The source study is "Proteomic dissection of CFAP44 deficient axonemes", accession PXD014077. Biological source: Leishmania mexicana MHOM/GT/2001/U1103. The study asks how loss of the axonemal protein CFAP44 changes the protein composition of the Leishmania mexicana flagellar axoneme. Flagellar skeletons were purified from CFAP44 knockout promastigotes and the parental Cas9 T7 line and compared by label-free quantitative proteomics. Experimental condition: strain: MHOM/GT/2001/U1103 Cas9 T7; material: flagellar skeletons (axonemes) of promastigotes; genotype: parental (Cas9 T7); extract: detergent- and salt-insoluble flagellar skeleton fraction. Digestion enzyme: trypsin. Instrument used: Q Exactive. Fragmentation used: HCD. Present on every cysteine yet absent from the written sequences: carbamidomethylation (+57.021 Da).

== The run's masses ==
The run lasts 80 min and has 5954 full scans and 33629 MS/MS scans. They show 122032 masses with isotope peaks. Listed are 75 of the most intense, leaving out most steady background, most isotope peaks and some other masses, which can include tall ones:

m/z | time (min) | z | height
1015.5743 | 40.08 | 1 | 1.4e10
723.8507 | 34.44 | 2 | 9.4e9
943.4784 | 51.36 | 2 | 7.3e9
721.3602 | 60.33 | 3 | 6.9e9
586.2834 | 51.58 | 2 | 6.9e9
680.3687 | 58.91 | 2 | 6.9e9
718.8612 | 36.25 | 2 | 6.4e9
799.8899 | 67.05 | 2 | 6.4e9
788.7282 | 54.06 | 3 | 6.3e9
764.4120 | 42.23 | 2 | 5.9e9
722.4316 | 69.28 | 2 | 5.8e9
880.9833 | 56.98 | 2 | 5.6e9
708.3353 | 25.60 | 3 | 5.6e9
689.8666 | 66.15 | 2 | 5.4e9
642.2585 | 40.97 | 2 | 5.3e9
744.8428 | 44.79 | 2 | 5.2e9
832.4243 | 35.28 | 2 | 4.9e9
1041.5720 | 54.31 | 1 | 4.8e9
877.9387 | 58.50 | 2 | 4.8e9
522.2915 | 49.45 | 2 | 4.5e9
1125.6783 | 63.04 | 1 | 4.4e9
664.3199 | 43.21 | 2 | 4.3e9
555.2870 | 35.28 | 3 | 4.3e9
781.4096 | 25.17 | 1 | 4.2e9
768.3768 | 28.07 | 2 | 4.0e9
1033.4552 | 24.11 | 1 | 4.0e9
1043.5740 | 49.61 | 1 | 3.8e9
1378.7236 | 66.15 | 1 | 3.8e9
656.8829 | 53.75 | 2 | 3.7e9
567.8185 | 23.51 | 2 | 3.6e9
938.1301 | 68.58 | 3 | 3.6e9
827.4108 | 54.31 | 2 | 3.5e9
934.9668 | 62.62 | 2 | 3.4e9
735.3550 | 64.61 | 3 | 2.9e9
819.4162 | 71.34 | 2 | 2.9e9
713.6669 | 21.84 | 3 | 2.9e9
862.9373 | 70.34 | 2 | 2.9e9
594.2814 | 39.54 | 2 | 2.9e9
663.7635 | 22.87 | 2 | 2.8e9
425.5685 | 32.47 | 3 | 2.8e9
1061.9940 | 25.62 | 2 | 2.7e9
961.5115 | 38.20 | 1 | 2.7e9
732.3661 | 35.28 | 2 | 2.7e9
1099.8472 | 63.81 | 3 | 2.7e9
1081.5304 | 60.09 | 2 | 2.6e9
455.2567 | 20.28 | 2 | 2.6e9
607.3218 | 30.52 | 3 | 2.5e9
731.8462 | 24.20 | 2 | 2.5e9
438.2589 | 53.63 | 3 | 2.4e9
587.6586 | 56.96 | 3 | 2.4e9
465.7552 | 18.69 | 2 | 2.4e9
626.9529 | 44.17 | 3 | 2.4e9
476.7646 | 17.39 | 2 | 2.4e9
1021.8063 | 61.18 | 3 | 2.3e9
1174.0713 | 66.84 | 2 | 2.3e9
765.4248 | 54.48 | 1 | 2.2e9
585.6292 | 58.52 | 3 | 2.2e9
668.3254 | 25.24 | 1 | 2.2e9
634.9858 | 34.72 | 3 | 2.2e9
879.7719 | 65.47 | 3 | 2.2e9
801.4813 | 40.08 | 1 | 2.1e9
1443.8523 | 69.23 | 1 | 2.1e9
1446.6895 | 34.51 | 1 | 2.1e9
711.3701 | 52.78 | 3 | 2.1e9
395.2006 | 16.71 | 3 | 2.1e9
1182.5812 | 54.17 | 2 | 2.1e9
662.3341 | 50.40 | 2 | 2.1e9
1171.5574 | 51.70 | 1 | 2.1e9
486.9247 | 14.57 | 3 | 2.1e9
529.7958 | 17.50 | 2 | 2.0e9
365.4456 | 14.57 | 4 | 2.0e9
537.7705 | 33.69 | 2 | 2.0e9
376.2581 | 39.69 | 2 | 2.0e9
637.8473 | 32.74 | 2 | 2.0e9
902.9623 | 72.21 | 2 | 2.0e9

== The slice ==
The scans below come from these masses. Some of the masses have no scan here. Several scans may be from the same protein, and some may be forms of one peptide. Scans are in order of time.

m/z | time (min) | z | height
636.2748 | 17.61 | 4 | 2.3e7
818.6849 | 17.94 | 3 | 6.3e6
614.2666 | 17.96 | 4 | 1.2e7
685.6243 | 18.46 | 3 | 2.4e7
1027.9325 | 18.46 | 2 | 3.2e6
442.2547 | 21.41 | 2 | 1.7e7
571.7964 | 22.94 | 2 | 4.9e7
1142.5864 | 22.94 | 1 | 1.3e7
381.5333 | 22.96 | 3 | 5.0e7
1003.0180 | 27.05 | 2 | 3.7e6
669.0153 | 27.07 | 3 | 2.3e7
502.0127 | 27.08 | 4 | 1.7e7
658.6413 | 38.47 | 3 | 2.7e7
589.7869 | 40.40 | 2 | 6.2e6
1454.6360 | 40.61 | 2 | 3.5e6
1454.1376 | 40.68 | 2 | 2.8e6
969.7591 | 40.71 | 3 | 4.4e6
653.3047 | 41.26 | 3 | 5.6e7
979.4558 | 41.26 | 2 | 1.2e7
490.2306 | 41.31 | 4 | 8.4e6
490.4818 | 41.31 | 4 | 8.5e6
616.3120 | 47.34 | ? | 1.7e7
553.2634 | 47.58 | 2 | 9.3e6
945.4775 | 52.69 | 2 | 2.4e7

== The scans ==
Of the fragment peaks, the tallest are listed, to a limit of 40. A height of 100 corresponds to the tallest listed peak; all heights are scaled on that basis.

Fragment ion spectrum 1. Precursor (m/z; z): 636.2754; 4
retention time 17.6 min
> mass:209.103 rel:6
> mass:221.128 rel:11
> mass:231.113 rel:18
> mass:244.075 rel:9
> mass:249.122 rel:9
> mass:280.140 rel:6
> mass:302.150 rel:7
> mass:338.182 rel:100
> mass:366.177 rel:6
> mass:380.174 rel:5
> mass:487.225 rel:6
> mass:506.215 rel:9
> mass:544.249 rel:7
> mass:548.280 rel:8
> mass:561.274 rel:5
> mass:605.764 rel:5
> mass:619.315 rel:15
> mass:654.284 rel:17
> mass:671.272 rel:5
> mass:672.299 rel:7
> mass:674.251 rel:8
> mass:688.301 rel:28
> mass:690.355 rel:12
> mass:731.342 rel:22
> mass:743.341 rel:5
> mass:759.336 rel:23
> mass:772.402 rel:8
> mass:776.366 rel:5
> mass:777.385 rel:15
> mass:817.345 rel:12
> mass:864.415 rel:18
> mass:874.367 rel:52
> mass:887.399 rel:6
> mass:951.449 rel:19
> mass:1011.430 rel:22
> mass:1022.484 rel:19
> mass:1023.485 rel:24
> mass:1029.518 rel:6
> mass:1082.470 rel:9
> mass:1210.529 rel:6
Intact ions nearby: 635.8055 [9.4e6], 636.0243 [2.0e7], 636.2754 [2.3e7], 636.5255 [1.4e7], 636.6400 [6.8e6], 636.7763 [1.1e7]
Assignments: 338.182 -> y2 | 874.367 -> y8 | 688.301 -> b7 | 759.336 -> b8 | 731.342 -> a8 | 1011.430 -> y9 | 654.284 -> y6 | 817.345 -> y7 | 1082.470 -> y10 | 506.215 -> y9 2+ | 487.225 -> b5 | 887.399 -> b9 | 209.103 -> internal AH | 280.140 -> internal AAH | 1210.529 -> y12 | 380.174 -> b8 2+ | 605.764 -> y12 2+ | 671.272 -> b7-NH3
Assignment: SGADRSNAQGSANDGAAHGYGSGDYR via the M+1 peak, probability 90%
From: Enkurin domain-containing protein (LMXM_20_0270, E9AUG8)

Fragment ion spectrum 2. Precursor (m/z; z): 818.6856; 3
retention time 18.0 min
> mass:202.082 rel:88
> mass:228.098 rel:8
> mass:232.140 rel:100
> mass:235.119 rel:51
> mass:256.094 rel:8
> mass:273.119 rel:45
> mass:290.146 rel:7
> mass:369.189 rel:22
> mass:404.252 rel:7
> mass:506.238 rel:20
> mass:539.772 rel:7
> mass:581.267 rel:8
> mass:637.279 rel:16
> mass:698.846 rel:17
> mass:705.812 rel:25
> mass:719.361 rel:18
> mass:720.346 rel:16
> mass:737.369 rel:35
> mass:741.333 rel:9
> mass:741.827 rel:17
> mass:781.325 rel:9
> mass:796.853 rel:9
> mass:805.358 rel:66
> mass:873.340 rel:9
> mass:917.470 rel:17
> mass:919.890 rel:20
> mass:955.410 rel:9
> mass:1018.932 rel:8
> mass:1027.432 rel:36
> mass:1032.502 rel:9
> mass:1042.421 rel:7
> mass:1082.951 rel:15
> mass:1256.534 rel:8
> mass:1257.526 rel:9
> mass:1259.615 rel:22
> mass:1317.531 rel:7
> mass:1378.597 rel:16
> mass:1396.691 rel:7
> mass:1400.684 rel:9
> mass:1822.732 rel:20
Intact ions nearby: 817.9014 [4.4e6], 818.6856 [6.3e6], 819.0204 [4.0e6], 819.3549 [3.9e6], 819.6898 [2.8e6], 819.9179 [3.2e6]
Assignments: 232.140 -> y2 | 202.082 -> b2 | 805.358 -> y16 2+ | 273.119 -> b3 | 1027.432 -> y21 2+ | 737.369 -> y6 | 705.812 -> y13 2+ | 369.189 -> y6 2+ | 506.238 -> internal DYRA | 919.890 -> y18 2+ | 719.361 -> y6-H2O | 720.346 -> y6-NH3 | 637.279 -> y12 2+ | 1082.951 -> y22-NH3 2+ | 796.853 -> y16-NH3 2+ | 955.410 -> y19 2+ | 1257.526 -> y12-NH3 isotope | 741.333 -> y14 2+ | 1018.932 -> b21 2+ | 256.094 -> b3-NH3 | 1256.534 -> y12-NH3
Assignment: SNAQGSANDGAAHGYGSGDYRADGR, probability 99%
From: Enkurin domain-containing protein (LMXM_20_0270, E9AUG8)

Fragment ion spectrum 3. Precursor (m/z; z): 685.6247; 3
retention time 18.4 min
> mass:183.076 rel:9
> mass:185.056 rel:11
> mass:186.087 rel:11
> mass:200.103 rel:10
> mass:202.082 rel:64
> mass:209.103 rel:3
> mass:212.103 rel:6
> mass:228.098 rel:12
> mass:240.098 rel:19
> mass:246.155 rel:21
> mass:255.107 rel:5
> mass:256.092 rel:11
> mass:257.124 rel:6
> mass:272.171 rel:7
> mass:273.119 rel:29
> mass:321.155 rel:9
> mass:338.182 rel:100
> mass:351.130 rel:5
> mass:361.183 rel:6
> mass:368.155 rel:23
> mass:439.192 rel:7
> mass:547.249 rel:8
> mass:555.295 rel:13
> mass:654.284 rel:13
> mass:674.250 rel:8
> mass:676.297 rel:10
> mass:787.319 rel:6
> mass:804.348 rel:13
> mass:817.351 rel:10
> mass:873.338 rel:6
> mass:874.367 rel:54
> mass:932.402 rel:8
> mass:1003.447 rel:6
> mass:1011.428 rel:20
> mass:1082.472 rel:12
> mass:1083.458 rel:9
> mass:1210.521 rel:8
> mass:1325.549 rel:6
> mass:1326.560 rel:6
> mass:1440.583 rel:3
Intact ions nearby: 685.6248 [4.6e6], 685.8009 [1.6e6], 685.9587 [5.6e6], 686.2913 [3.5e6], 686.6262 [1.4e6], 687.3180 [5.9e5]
Relative to scan 2, this peptide measures about 399.18 Da lighter. The peaks in common include that scan's b2 and b3. Shifted by that mass: that scan's y6 to 338.182 (y2 here).
Assignments: 338.182 -> y2 | 202.082 -> b2 | 874.367 -> y8 | 273.119 -> b3 | 1011.428 -> y9 | 654.284 -> y6 | 1082.472 -> y10 | 185.056 -> b2-NH3 | 186.087 -> internal NA | 256.092 -> b3-NH3 | 817.351 -> y7 | 200.103 -> internal AQ | 321.155 -> y2-NH3 | 1210.521 -> y12 | 257.124 -> internal AQG | 1326.560 -> y13 isotope | 1325.549 -> y13 | 255.107 -> b3-H2O | 209.103 -> internal AH | 1440.583 -> b16-H2O
Assignment: SNAQGSANDGAAHGYGSGDYR, probability 99%
From: Enkurin domain-containing protein (LMXM_20_0270, E9AUG8)

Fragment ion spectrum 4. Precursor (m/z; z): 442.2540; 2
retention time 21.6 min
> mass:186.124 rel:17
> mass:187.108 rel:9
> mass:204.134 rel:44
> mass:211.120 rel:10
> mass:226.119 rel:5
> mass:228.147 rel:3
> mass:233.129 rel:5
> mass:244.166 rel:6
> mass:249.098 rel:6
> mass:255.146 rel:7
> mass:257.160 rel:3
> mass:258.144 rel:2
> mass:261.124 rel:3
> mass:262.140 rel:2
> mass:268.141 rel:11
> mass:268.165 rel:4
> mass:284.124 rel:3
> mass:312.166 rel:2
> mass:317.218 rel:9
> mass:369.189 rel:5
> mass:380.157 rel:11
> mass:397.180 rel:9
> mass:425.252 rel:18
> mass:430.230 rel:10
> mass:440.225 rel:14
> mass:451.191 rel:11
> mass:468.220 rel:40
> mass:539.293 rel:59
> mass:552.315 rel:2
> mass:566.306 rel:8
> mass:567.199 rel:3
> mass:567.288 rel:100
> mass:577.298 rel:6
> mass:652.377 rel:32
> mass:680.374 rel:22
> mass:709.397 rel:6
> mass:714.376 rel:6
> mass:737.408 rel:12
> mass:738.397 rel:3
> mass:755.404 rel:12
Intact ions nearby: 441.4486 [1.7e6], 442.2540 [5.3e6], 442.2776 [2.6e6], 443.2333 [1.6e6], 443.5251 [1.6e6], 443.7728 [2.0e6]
Assignments: 567.288 -> b5 | 539.293 -> a5 | 204.134 -> y2 | 468.220 -> b4 | 652.377 -> a6 | 680.374 -> b6 | 186.124 -> y2-H2O | 440.225 -> a4 | 268.141 -> b2 | 380.157 -> b3-NH3 | 451.191 -> b4-NH3 | 187.108 -> y2-NH3 | 397.180 -> b3 | 317.218 -> y3 | 244.166 -> y5 2+ | 369.189 -> a3
Assignment: [Gln->pyro-Glu]-QREAVIGK, probability 99%
From: Enkurin domain-containing protein (LMXM_20_0270, E9AUG8)

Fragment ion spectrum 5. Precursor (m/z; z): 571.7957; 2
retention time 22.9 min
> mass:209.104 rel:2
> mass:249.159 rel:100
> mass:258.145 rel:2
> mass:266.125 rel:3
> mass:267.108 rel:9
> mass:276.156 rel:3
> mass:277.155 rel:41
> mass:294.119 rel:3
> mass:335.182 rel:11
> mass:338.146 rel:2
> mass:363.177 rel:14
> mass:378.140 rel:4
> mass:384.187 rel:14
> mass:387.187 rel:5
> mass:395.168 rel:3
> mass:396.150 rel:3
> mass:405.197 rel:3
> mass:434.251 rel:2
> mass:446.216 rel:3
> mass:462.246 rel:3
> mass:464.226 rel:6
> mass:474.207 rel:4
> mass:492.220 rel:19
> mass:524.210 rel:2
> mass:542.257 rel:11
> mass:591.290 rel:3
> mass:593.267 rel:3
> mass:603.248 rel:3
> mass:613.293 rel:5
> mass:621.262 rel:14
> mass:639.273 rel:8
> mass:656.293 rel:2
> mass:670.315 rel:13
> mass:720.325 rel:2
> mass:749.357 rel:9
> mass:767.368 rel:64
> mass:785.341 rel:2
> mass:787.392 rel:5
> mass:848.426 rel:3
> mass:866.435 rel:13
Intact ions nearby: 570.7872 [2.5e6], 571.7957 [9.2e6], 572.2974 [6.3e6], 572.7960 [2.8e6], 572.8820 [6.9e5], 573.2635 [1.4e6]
Assignments: 249.159 -> a2 | 767.368 -> y7 | 277.155 -> b2 | 492.220 -> internal PGAHE | 621.262 -> internal PGAHEE | 363.177 -> internal PGAH | 384.187 -> y7 2+ | 866.435 -> y8 | 670.315 -> y6 | 542.257 -> y4 | 267.108 -> internal HE | 749.357 -> y7-H2O | 613.293 -> y5 | 387.187 -> y3-H2O | 378.140 -> internal HEE-H2O | 276.156 -> y2 | 395.168 -> internal GAHE | 396.150 -> internal HEE | 266.125 -> internal GAH | 405.197 -> y3 | 848.426 -> y8-H2O | 258.145 -> y2-H2O | 338.146 -> internal AHE | 209.104 -> internal AH
Assignment: YIVPGAHEEK, probability 99%
From: Enkurin domain-containing protein (LMXM_20_0270, E9AUG8)

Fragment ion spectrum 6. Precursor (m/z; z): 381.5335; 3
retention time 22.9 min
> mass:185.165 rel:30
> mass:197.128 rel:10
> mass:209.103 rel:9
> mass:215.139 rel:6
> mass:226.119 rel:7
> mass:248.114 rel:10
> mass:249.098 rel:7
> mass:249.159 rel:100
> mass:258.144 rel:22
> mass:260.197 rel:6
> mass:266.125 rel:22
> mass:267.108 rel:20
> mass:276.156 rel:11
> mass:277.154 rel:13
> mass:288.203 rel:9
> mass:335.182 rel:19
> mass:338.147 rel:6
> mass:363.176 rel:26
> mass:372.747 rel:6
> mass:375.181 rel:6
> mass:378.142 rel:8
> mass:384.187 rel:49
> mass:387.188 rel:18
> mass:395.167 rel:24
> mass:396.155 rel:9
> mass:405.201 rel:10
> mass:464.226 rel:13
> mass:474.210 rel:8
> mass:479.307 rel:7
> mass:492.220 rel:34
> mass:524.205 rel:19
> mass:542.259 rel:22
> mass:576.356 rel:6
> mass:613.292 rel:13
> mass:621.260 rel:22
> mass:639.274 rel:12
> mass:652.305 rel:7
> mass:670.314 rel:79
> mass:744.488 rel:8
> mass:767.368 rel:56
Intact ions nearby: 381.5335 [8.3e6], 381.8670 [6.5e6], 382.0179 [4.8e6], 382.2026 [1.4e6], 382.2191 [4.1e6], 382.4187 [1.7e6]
Same neutral mass as scan 5, at another charge and at about the same time. Shared peaks include scan 5's b2, y2, y3, y4, y5, y6, y7 and y7 2+.
Assignments: 249.159 -> a2 | 670.314 -> y6 | 767.368 -> y7 | 384.187 -> y7 2+ | 492.220 -> internal PGAHE | 363.176 -> internal PGAH | 395.167 -> internal GAHE | 542.259 -> y4 | 621.260 -> internal PGAHEE | 266.125 -> internal GAH | 258.144 -> y2-H2O | 267.108 -> internal HE | 387.188 -> y3-H2O | 277.154 -> b2 | 613.292 -> y5 | 276.156 -> y2 | 405.201 -> y3 | 197.128 -> internal VP | 209.103 -> internal AH | 249.098 -> internal HE-H2O | 652.305 -> y6-H2O | 226.119 -> internal PGA | 375.181 -> y7-H2O 2+ | 338.147 -> internal AHE
Assignment: YIVPGAHEEK, probability 99%
From: Enkurin domain-containing protein (LMXM_20_0270, E9AUG8)

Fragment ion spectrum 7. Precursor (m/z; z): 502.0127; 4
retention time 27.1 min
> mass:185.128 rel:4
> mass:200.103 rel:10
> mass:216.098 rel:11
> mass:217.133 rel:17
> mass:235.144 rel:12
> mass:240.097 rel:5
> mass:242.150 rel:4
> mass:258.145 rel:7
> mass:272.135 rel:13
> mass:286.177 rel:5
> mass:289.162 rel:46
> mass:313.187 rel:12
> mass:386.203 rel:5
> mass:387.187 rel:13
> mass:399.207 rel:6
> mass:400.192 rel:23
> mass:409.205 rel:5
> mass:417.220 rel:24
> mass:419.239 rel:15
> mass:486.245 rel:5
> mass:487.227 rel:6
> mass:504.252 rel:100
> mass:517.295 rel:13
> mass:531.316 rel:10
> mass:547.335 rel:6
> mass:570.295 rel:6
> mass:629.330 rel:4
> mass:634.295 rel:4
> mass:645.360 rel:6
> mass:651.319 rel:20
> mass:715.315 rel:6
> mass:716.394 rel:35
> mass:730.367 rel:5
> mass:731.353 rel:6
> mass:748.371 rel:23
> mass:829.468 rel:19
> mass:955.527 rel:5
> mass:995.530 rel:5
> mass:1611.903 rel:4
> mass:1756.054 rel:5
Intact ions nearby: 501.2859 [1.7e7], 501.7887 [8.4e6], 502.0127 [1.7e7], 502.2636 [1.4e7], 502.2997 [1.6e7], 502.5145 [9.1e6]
Assignments: 504.252 -> y5 | 289.162 -> y3 | 417.220 -> y4 | 400.192 -> y4-NH3 | 748.371 -> y7 | 651.319 -> y6 | 419.239 -> b3 | 272.135 -> y3-NH3 | 235.144 -> a2 | 216.098 -> internal SQ | 547.335 -> b4 | 487.227 -> y5-NH3 | 570.295 -> b10-NH3 2+ | 399.207 -> y4-H2O | 731.353 -> y7-NH3 | 486.245 -> y5-H2O | 955.527 -> b8 | 409.205 -> internal PPVD | 730.367 -> y7-H2O | 386.203 -> b10 3+ | 629.330 -> b11 2+ | 634.295 -> y6-NH3
Assignment: VYRKPPVDNSTPFSQGGR, probability 99%
From: Enkurin domain-containing protein (LMXM_20_0270, E9AUG8)

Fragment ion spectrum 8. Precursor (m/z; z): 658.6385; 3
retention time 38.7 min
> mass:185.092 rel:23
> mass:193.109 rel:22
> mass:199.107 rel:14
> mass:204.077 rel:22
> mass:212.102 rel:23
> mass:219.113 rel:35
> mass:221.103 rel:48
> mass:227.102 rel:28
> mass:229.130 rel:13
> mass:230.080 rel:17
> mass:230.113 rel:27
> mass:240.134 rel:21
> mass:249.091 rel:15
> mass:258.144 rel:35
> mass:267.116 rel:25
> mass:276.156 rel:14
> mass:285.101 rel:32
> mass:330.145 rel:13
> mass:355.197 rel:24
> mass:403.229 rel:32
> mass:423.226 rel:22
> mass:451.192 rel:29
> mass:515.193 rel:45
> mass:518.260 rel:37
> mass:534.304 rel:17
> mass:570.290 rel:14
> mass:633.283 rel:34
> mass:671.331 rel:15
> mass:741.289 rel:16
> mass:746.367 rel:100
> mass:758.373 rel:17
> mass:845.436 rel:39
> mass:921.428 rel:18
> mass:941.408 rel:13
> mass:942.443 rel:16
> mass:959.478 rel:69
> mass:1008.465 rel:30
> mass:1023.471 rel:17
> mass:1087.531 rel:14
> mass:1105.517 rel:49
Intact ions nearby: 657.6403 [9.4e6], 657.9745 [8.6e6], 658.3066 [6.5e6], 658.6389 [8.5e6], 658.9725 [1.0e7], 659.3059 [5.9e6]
Assignments: 1105.517 -> y9 | 221.103 -> b2-CH4SO | 515.193 -> b4 | 258.144 -> y2-H2O | 285.101 -> b2 | 1008.465 -> y8 | 451.192 -> b4-CH4SO | 355.197 -> internal PEK | 423.226 -> y3 | 921.428 -> y7 | 758.373 -> y6 | 741.289 -> b6 | 249.091 -> b4-H2O 2+ | 671.331 -> y5 | 276.156 -> y2 | 570.290 -> y4 | 1087.531 -> y9-H2O
Assignment: HM[Oxidation]TEPEKPSYSTFFEK, probability 99%
From: Enkurin domain-containing protein (LMXM_20_0270, E9AUG8)

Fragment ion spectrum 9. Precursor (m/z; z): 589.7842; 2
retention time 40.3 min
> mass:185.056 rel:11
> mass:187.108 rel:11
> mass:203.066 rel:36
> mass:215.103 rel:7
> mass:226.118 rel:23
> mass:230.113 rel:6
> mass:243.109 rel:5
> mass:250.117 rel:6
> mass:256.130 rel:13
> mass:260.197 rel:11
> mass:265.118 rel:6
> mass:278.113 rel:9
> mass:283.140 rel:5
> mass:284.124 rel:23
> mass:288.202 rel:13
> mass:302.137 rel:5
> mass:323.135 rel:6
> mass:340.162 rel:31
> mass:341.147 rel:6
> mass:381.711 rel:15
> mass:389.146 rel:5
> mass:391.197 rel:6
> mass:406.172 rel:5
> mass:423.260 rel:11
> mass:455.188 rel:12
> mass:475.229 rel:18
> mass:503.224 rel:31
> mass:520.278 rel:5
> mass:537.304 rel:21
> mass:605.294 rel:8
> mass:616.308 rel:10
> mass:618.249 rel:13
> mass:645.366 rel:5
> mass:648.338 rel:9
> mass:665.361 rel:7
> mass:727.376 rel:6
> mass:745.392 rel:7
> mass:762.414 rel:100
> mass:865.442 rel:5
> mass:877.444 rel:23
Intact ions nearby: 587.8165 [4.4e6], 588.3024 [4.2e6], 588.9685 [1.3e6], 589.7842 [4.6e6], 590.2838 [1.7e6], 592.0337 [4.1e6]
Assignments: 762.414 -> y6 | 203.066 -> b2 | 340.162 -> internal PQN | 503.224 -> internal PQNY | 226.118 -> internal PQ | 877.444 -> y7 | 284.124 -> b3-H2O | 537.304 -> y4 | 381.711 -> y6 2+ | 455.188 -> internal DPQN | 260.197 -> y2 | 185.056 -> b2-H2O | 423.260 -> y3 | 187.108 -> internal SV | 616.308 -> internal PQNYL | 278.113 -> internal NY | 648.338 -> y5-NH3 | 665.361 -> y5 | 745.392 -> y6-NH3 | 215.103 -> internal VD | 391.197 -> internal NYL | 341.147 -> internal DPQ | 250.117 -> internal NY-CO | 520.278 -> y4-NH3 | 406.172 -> internal QNY | 302.137 -> b3 | 243.109 -> internal QN
Assignment: DSVDPQNYLK, probability 90%
From: Enkurin domain-containing protein (LMXM_20_0270, E9AUG8)

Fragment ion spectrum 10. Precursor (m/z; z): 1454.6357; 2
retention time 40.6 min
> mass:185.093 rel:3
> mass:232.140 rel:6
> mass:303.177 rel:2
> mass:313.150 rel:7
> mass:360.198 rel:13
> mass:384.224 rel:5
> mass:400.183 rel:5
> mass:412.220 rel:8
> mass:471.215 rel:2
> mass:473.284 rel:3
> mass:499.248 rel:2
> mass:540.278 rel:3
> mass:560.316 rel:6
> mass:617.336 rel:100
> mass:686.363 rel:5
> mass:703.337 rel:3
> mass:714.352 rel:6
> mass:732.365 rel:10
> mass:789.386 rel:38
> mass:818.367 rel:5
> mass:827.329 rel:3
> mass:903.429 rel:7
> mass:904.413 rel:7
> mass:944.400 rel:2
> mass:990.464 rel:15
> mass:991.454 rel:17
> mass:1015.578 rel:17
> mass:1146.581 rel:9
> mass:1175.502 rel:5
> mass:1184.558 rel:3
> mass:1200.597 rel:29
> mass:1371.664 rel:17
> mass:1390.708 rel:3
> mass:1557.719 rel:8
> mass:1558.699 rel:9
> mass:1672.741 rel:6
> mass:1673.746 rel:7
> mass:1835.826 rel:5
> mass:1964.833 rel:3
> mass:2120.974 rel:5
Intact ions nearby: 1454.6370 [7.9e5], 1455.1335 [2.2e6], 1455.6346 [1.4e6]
Assignments: 617.336 -> y7 | 789.386 -> y9 | 1200.597 -> y13 | 1371.664 -> y15 | 990.464 -> y11 | 360.198 -> y4 | 732.365 -> y8 | 1557.719 -> y17 | 412.220 -> internal NPIS | 903.429 -> y10 | 1673.746 -> y18 isotope | 313.150 -> internal PSAG | 714.352 -> y8-H2O | 1672.741 -> y18 | 232.140 -> y2 | 560.316 -> y6 | 1835.826 -> y19 | 185.093 -> internal SP | 540.278 -> internal PSAGVQ | 473.284 -> y5 | 303.177 -> y3 | 944.400 -> b11
Assignment: SGDGESPSAGVQYDADGNPISNGN[Deamidated]GSLGAGR via the M+1 peak, probability 90%
From: Enkurin domain-containing protein (LMXM_20_0270, E9AUG8)

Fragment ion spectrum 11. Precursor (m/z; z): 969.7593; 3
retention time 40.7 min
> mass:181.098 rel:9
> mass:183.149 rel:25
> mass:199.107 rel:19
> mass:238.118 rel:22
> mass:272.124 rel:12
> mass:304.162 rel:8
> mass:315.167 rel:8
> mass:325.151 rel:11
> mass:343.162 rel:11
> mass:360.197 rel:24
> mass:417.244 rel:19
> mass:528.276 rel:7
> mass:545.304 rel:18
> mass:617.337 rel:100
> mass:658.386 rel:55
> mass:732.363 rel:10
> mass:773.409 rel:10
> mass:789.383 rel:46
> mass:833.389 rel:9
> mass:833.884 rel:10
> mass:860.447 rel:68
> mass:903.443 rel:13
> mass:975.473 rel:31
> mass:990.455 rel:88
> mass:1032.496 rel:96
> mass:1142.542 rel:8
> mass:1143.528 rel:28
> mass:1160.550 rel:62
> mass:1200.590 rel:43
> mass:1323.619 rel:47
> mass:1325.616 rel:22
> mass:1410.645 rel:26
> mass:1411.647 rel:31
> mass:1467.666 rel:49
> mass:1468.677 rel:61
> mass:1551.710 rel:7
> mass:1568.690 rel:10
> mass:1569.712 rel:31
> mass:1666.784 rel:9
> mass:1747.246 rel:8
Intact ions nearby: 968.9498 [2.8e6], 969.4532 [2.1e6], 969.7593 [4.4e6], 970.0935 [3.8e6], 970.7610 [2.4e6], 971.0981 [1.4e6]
Assignments: 617.337 -> y7 | 990.455 -> y11 | 1468.677 -> y16-H2O | 789.383 -> y9 | 1200.590 -> y13 | 1410.645 -> y30 2+ | 360.197 -> y4 | 903.443 -> y10 | 272.124 -> internal SPS | 343.162 -> internal SPSA | 732.363 -> y8 | 315.167 -> internal ISN
Assignment: SGDGESPSAGVQYDADGNPISNGN[Deamidated]GSLGAGR, probability 90%
From: Enkurin domain-containing protein (LMXM_20_0270, E9AUG8)

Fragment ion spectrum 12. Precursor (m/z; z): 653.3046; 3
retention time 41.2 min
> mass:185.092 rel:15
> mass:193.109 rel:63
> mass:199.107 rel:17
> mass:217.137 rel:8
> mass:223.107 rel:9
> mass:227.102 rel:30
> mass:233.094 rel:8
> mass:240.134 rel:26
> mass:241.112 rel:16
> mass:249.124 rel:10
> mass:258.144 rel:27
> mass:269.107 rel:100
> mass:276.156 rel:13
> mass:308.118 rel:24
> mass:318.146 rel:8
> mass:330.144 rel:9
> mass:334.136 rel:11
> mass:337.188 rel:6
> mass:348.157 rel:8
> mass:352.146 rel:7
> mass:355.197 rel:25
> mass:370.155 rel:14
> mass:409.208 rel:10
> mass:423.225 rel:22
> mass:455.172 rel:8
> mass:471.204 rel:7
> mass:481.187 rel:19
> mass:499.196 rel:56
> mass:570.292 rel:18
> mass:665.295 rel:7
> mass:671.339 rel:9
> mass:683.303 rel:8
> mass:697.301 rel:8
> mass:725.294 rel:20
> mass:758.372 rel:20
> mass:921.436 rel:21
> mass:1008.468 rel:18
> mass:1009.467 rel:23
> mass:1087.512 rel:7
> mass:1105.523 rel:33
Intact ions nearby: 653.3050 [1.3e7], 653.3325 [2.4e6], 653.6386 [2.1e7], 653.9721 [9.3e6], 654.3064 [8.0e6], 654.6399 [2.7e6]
Against scan 8, this peptide measures about 16.00 Da lighter. Shared peaks include that scan's y2, y3, y4, y5, y6, y7, y8 and y9. Shifted by that mass: that scan's b2 to 269.107, b4 to 499.196, b6 to 725.294.
Assignments: 269.107 -> b2 | 499.196 -> b4 | 1105.523 -> y9 | 227.102 -> internal EP | 258.144 -> y2-H2O | 355.197 -> internal PEK | 423.225 -> y3 | 921.436 -> y7 | 758.372 -> y6 | 725.294 -> b6 | 481.187 -> b4-H2O | 570.292 -> y4 | 1008.468 -> y8 | 199.107 -> internal EP-CO | 241.112 -> a2 | 185.092 -> internal PS | 370.155 -> b3 | 276.156 -> y2 | 249.124 -> internal TF | 671.339 -> y5 | 330.144 -> internal PSY-H2O | 697.301 -> a6 | 348.157 -> internal PSY | 233.094 -> internal MT | 683.303 -> internal PSYSTF | 471.204 -> a4 | 352.146 -> b3-H2O | 1087.512 -> y9-H2O | 337.188 -> internal PEK-H2O
Assignment: HMTEPEKPSYSTFFEK, probability 99%
From: Enkurin domain-containing protein (LMXM_20_0270, E9AUG8)

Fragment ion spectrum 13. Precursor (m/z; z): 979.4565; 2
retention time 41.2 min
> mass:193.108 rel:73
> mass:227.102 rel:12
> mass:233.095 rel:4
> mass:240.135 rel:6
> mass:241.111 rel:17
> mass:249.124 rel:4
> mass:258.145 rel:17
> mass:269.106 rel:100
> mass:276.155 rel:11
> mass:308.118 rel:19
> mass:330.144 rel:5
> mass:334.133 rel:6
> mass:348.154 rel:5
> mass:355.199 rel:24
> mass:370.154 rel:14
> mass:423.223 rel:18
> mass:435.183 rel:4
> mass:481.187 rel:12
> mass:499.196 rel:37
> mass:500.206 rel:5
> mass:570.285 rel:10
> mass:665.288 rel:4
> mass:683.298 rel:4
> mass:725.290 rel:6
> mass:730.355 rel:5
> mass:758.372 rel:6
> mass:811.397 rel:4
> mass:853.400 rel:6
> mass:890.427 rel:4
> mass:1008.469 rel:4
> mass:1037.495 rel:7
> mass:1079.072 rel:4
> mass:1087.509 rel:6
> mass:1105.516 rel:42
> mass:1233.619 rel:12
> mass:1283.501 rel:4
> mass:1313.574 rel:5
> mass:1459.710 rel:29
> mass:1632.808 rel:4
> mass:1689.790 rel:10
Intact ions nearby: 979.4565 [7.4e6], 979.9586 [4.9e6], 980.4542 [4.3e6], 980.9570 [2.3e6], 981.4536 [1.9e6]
Same neutral mass as scan 12, at another charge and at about the same time. The peaks in common include scan 12's b4, b6, y2, y3, y4, y6, y8 and y9.
Assignments: 269.106 -> b2 | 1105.516 -> y9 | 499.196 -> b4 | 1459.710 -> y12 | 355.199 -> internal PEK | 423.223 -> y3 | 241.111 -> a2 | 258.145 -> y2-H2O | 370.154 -> b3 | 481.187 -> b4-H2O | 1233.619 -> y10 | 227.102 -> internal EP | 276.155 -> y2 | 1689.790 -> y14 | 570.285 -> y4 | 1087.509 -> y9-H2O | 725.290 -> b6 | 758.372 -> y6 | 348.154 -> internal PSY | 330.144 -> internal PSY-H2O | 730.355 -> y12 2+ | 249.124 -> internal TF | 1008.469 -> y8 | 683.298 -> internal PSYSTF | 233.095 -> internal MT
Assignment: HMTEPEKPSYSTFFEK, probability 99%
From: Enkurin domain-containing protein (LMXM_20_0270, E9AUG8)

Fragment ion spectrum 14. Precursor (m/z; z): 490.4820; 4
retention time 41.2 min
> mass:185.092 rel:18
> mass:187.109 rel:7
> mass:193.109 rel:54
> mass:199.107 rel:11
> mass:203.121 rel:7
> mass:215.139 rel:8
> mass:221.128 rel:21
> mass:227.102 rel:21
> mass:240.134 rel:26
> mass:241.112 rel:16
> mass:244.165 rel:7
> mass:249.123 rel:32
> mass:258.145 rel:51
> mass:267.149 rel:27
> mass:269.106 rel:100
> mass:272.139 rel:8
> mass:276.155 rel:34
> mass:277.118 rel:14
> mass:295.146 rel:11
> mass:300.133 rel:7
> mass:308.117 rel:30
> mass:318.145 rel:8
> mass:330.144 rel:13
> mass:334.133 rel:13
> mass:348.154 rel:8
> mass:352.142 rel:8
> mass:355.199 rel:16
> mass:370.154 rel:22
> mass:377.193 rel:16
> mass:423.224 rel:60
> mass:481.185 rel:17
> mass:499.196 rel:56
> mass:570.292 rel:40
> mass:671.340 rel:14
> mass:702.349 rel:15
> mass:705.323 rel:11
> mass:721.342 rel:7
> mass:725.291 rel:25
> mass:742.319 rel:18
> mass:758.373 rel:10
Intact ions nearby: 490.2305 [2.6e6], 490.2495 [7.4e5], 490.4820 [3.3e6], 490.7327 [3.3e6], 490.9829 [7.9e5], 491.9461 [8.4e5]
Assignments: 269.106 -> b2 | 423.224 -> y3 | 499.196 -> b4 | 258.145 -> y2-H2O | 570.292 -> y4 | 276.155 -> y2 | 249.123 -> internal TF | 267.149 -> internal FF-CO | 725.291 -> b6 | 370.154 -> b3 | 221.128 -> internal TF-CO | 227.102 -> internal EP | 185.092 -> internal PS | 481.185 -> b4-H2O | 355.199 -> internal PEK | 241.112 -> a2 | 702.349 -> internal PEKPSY | 671.340 -> y5 | 277.118 -> internal FE | 330.144 -> internal PSY-H2O | 199.107 -> internal EP-CO | 295.146 -> internal FF | 758.373 -> y6 | 352.142 -> b3-H2O | 348.154 -> internal PSY
Assignment: HMTEPEKPSYSTFFEK via the M+1 peak, probability 99%
From: Enkurin domain-containing protein (LMXM_20_0270, E9AUG8)

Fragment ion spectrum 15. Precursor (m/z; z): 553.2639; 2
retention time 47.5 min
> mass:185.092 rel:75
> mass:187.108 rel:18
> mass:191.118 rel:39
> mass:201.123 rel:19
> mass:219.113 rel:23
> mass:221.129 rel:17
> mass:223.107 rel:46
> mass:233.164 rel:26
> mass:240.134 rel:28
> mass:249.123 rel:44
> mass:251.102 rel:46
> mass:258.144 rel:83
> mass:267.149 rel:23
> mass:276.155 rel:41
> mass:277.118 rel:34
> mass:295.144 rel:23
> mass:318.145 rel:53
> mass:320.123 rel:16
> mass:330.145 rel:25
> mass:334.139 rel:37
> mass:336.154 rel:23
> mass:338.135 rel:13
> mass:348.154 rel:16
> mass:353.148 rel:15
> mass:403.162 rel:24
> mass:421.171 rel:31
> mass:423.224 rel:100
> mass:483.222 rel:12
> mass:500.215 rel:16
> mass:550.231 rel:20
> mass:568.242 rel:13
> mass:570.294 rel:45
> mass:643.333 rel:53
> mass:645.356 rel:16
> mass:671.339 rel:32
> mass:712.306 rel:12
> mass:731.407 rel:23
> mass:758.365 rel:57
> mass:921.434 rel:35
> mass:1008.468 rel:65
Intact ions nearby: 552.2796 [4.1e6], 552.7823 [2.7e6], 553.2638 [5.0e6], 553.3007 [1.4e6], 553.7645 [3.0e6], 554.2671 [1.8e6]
Against scan 12, the neutral mass is about 852.38 Da lighter. Recurring here: scan 12's y2, y3, y4, y5, y6, y7 and y8.
Assignments: 423.224 -> y3 | 258.144 -> y2-H2O | 185.092 -> b2 | 1008.468 -> y8 | 758.365 -> y6 | 318.145 -> internal STF-H2O | 223.107 -> internal SY-CO | 251.102 -> internal SY | 570.294 -> y4 | 249.123 -> internal TF | 276.155 -> y2 | 921.434 -> y7 | 277.118 -> internal FE | 671.339 -> y5 | 330.145 -> b3-H2O | 267.149 -> internal FF-CO | 295.144 -> internal FF | 336.154 -> internal STF | 221.129 -> internal TF-CO | 348.154 -> b3 | 320.123 -> internal SYS-H2O | 338.135 -> internal SYS | 483.222 -> internal STFF
Assignment: PSYSTFFEK, probability 99%
From: Enkurin domain-containing protein (LMXM_20_0270, E9AUG8)

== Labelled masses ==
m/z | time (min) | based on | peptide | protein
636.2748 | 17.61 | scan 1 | SGADRSNAQGSANDGAAHGYGSGDYR via the M+1 peak | Enkurin domain-containing protein (E9AUG8)
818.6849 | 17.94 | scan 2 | SNAQGSANDGAAHGYGSGDYRADGR | Enkurin domain-containing protein (E9AUG8)
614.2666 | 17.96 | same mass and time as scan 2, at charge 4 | SNAQGSANDGAAHGYGSGDYRADGR | Enkurin domain-containing protein (E9AUG8)
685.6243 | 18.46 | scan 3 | SNAQGSANDGAAHGYGSGDYR | Enkurin domain-containing protein (E9AUG8)
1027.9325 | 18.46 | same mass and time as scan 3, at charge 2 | SNAQGSANDGAAHGYGSGDYR | Enkurin domain-containing protein (E9AUG8)
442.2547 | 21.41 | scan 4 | [Gln->pyro-Glu]-QREAVIGK | Enkurin domain-containing protein (E9AUG8)
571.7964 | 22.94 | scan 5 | YIVPGAHEEK | Enkurin domain-containing protein (E9AUG8)
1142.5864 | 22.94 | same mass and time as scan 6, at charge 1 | YIVPGAHEEK | Enkurin domain-containing protein (E9AUG8)
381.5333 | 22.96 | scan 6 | YIVPGAHEEK | Enkurin domain-containing protein (E9AUG8)
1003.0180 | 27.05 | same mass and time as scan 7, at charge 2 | VYRKPPVDNSTPFSQGGR | Enkurin domain-containing protein (E9AUG8)
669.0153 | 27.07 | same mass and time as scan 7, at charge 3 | VYRKPPVDNSTPFSQGGR | Enkurin domain-containing protein (E9AUG8)
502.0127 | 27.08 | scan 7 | VYRKPPVDNSTPFSQGGR | Enkurin domain-containing protein (E9AUG8)
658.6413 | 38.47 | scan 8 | HM[Oxidation]TEPEKPSYSTFFEK | Enkurin domain-containing protein (E9AUG8)
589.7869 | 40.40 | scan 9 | DSVDPQNYLK | Enkurin domain-containing protein (E9AUG8)
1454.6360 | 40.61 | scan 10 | SGDGESPSAGVQYDADGNPISNGN[Deamidated]GSLGAGR via the M+1 peak | Enkurin domain-containing protein (E9AUG8)
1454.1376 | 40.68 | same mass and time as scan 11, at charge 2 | SGDGESPSAGVQYDADGNPISNGN[Deamidated]GSLGAGR | Enkurin domain-containing protein (E9AUG8)
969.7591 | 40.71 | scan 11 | SGDGESPSAGVQYDADGNPISNGN[Deamidated]GSLGAGR | Enkurin domain-containing protein (E9AUG8)
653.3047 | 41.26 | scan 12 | HMTEPEKPSYSTFFEK | Enkurin domain-containing protein (E9AUG8)
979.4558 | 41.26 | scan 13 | HMTEPEKPSYSTFFEK | Enkurin domain-containing protein (E9AUG8)
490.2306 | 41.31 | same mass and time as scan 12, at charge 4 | HMTEPEKPSYSTFFEK | Enkurin domain-containing protein (E9AUG8)
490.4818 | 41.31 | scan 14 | HMTEPEKPSYSTFFEK via the M+1 peak | Enkurin domain-containing protein (E9AUG8)
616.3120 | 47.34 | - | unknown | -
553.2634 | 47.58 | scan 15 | PSYSTFFEK | Enkurin domain-containing protein (E9AUG8)
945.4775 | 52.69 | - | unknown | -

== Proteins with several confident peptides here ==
- Scans 1, 2, 3, 4, 5, 6, 7, 8, 9, 10, 11, 12, 13, 14 and 15: 10 peptides of Enkurin domain-containing protein (LMXM_20_0270, E9AUG8). These scans cover residues 48-63, 77-84, 88-97 and 104-192 of its 367 residues.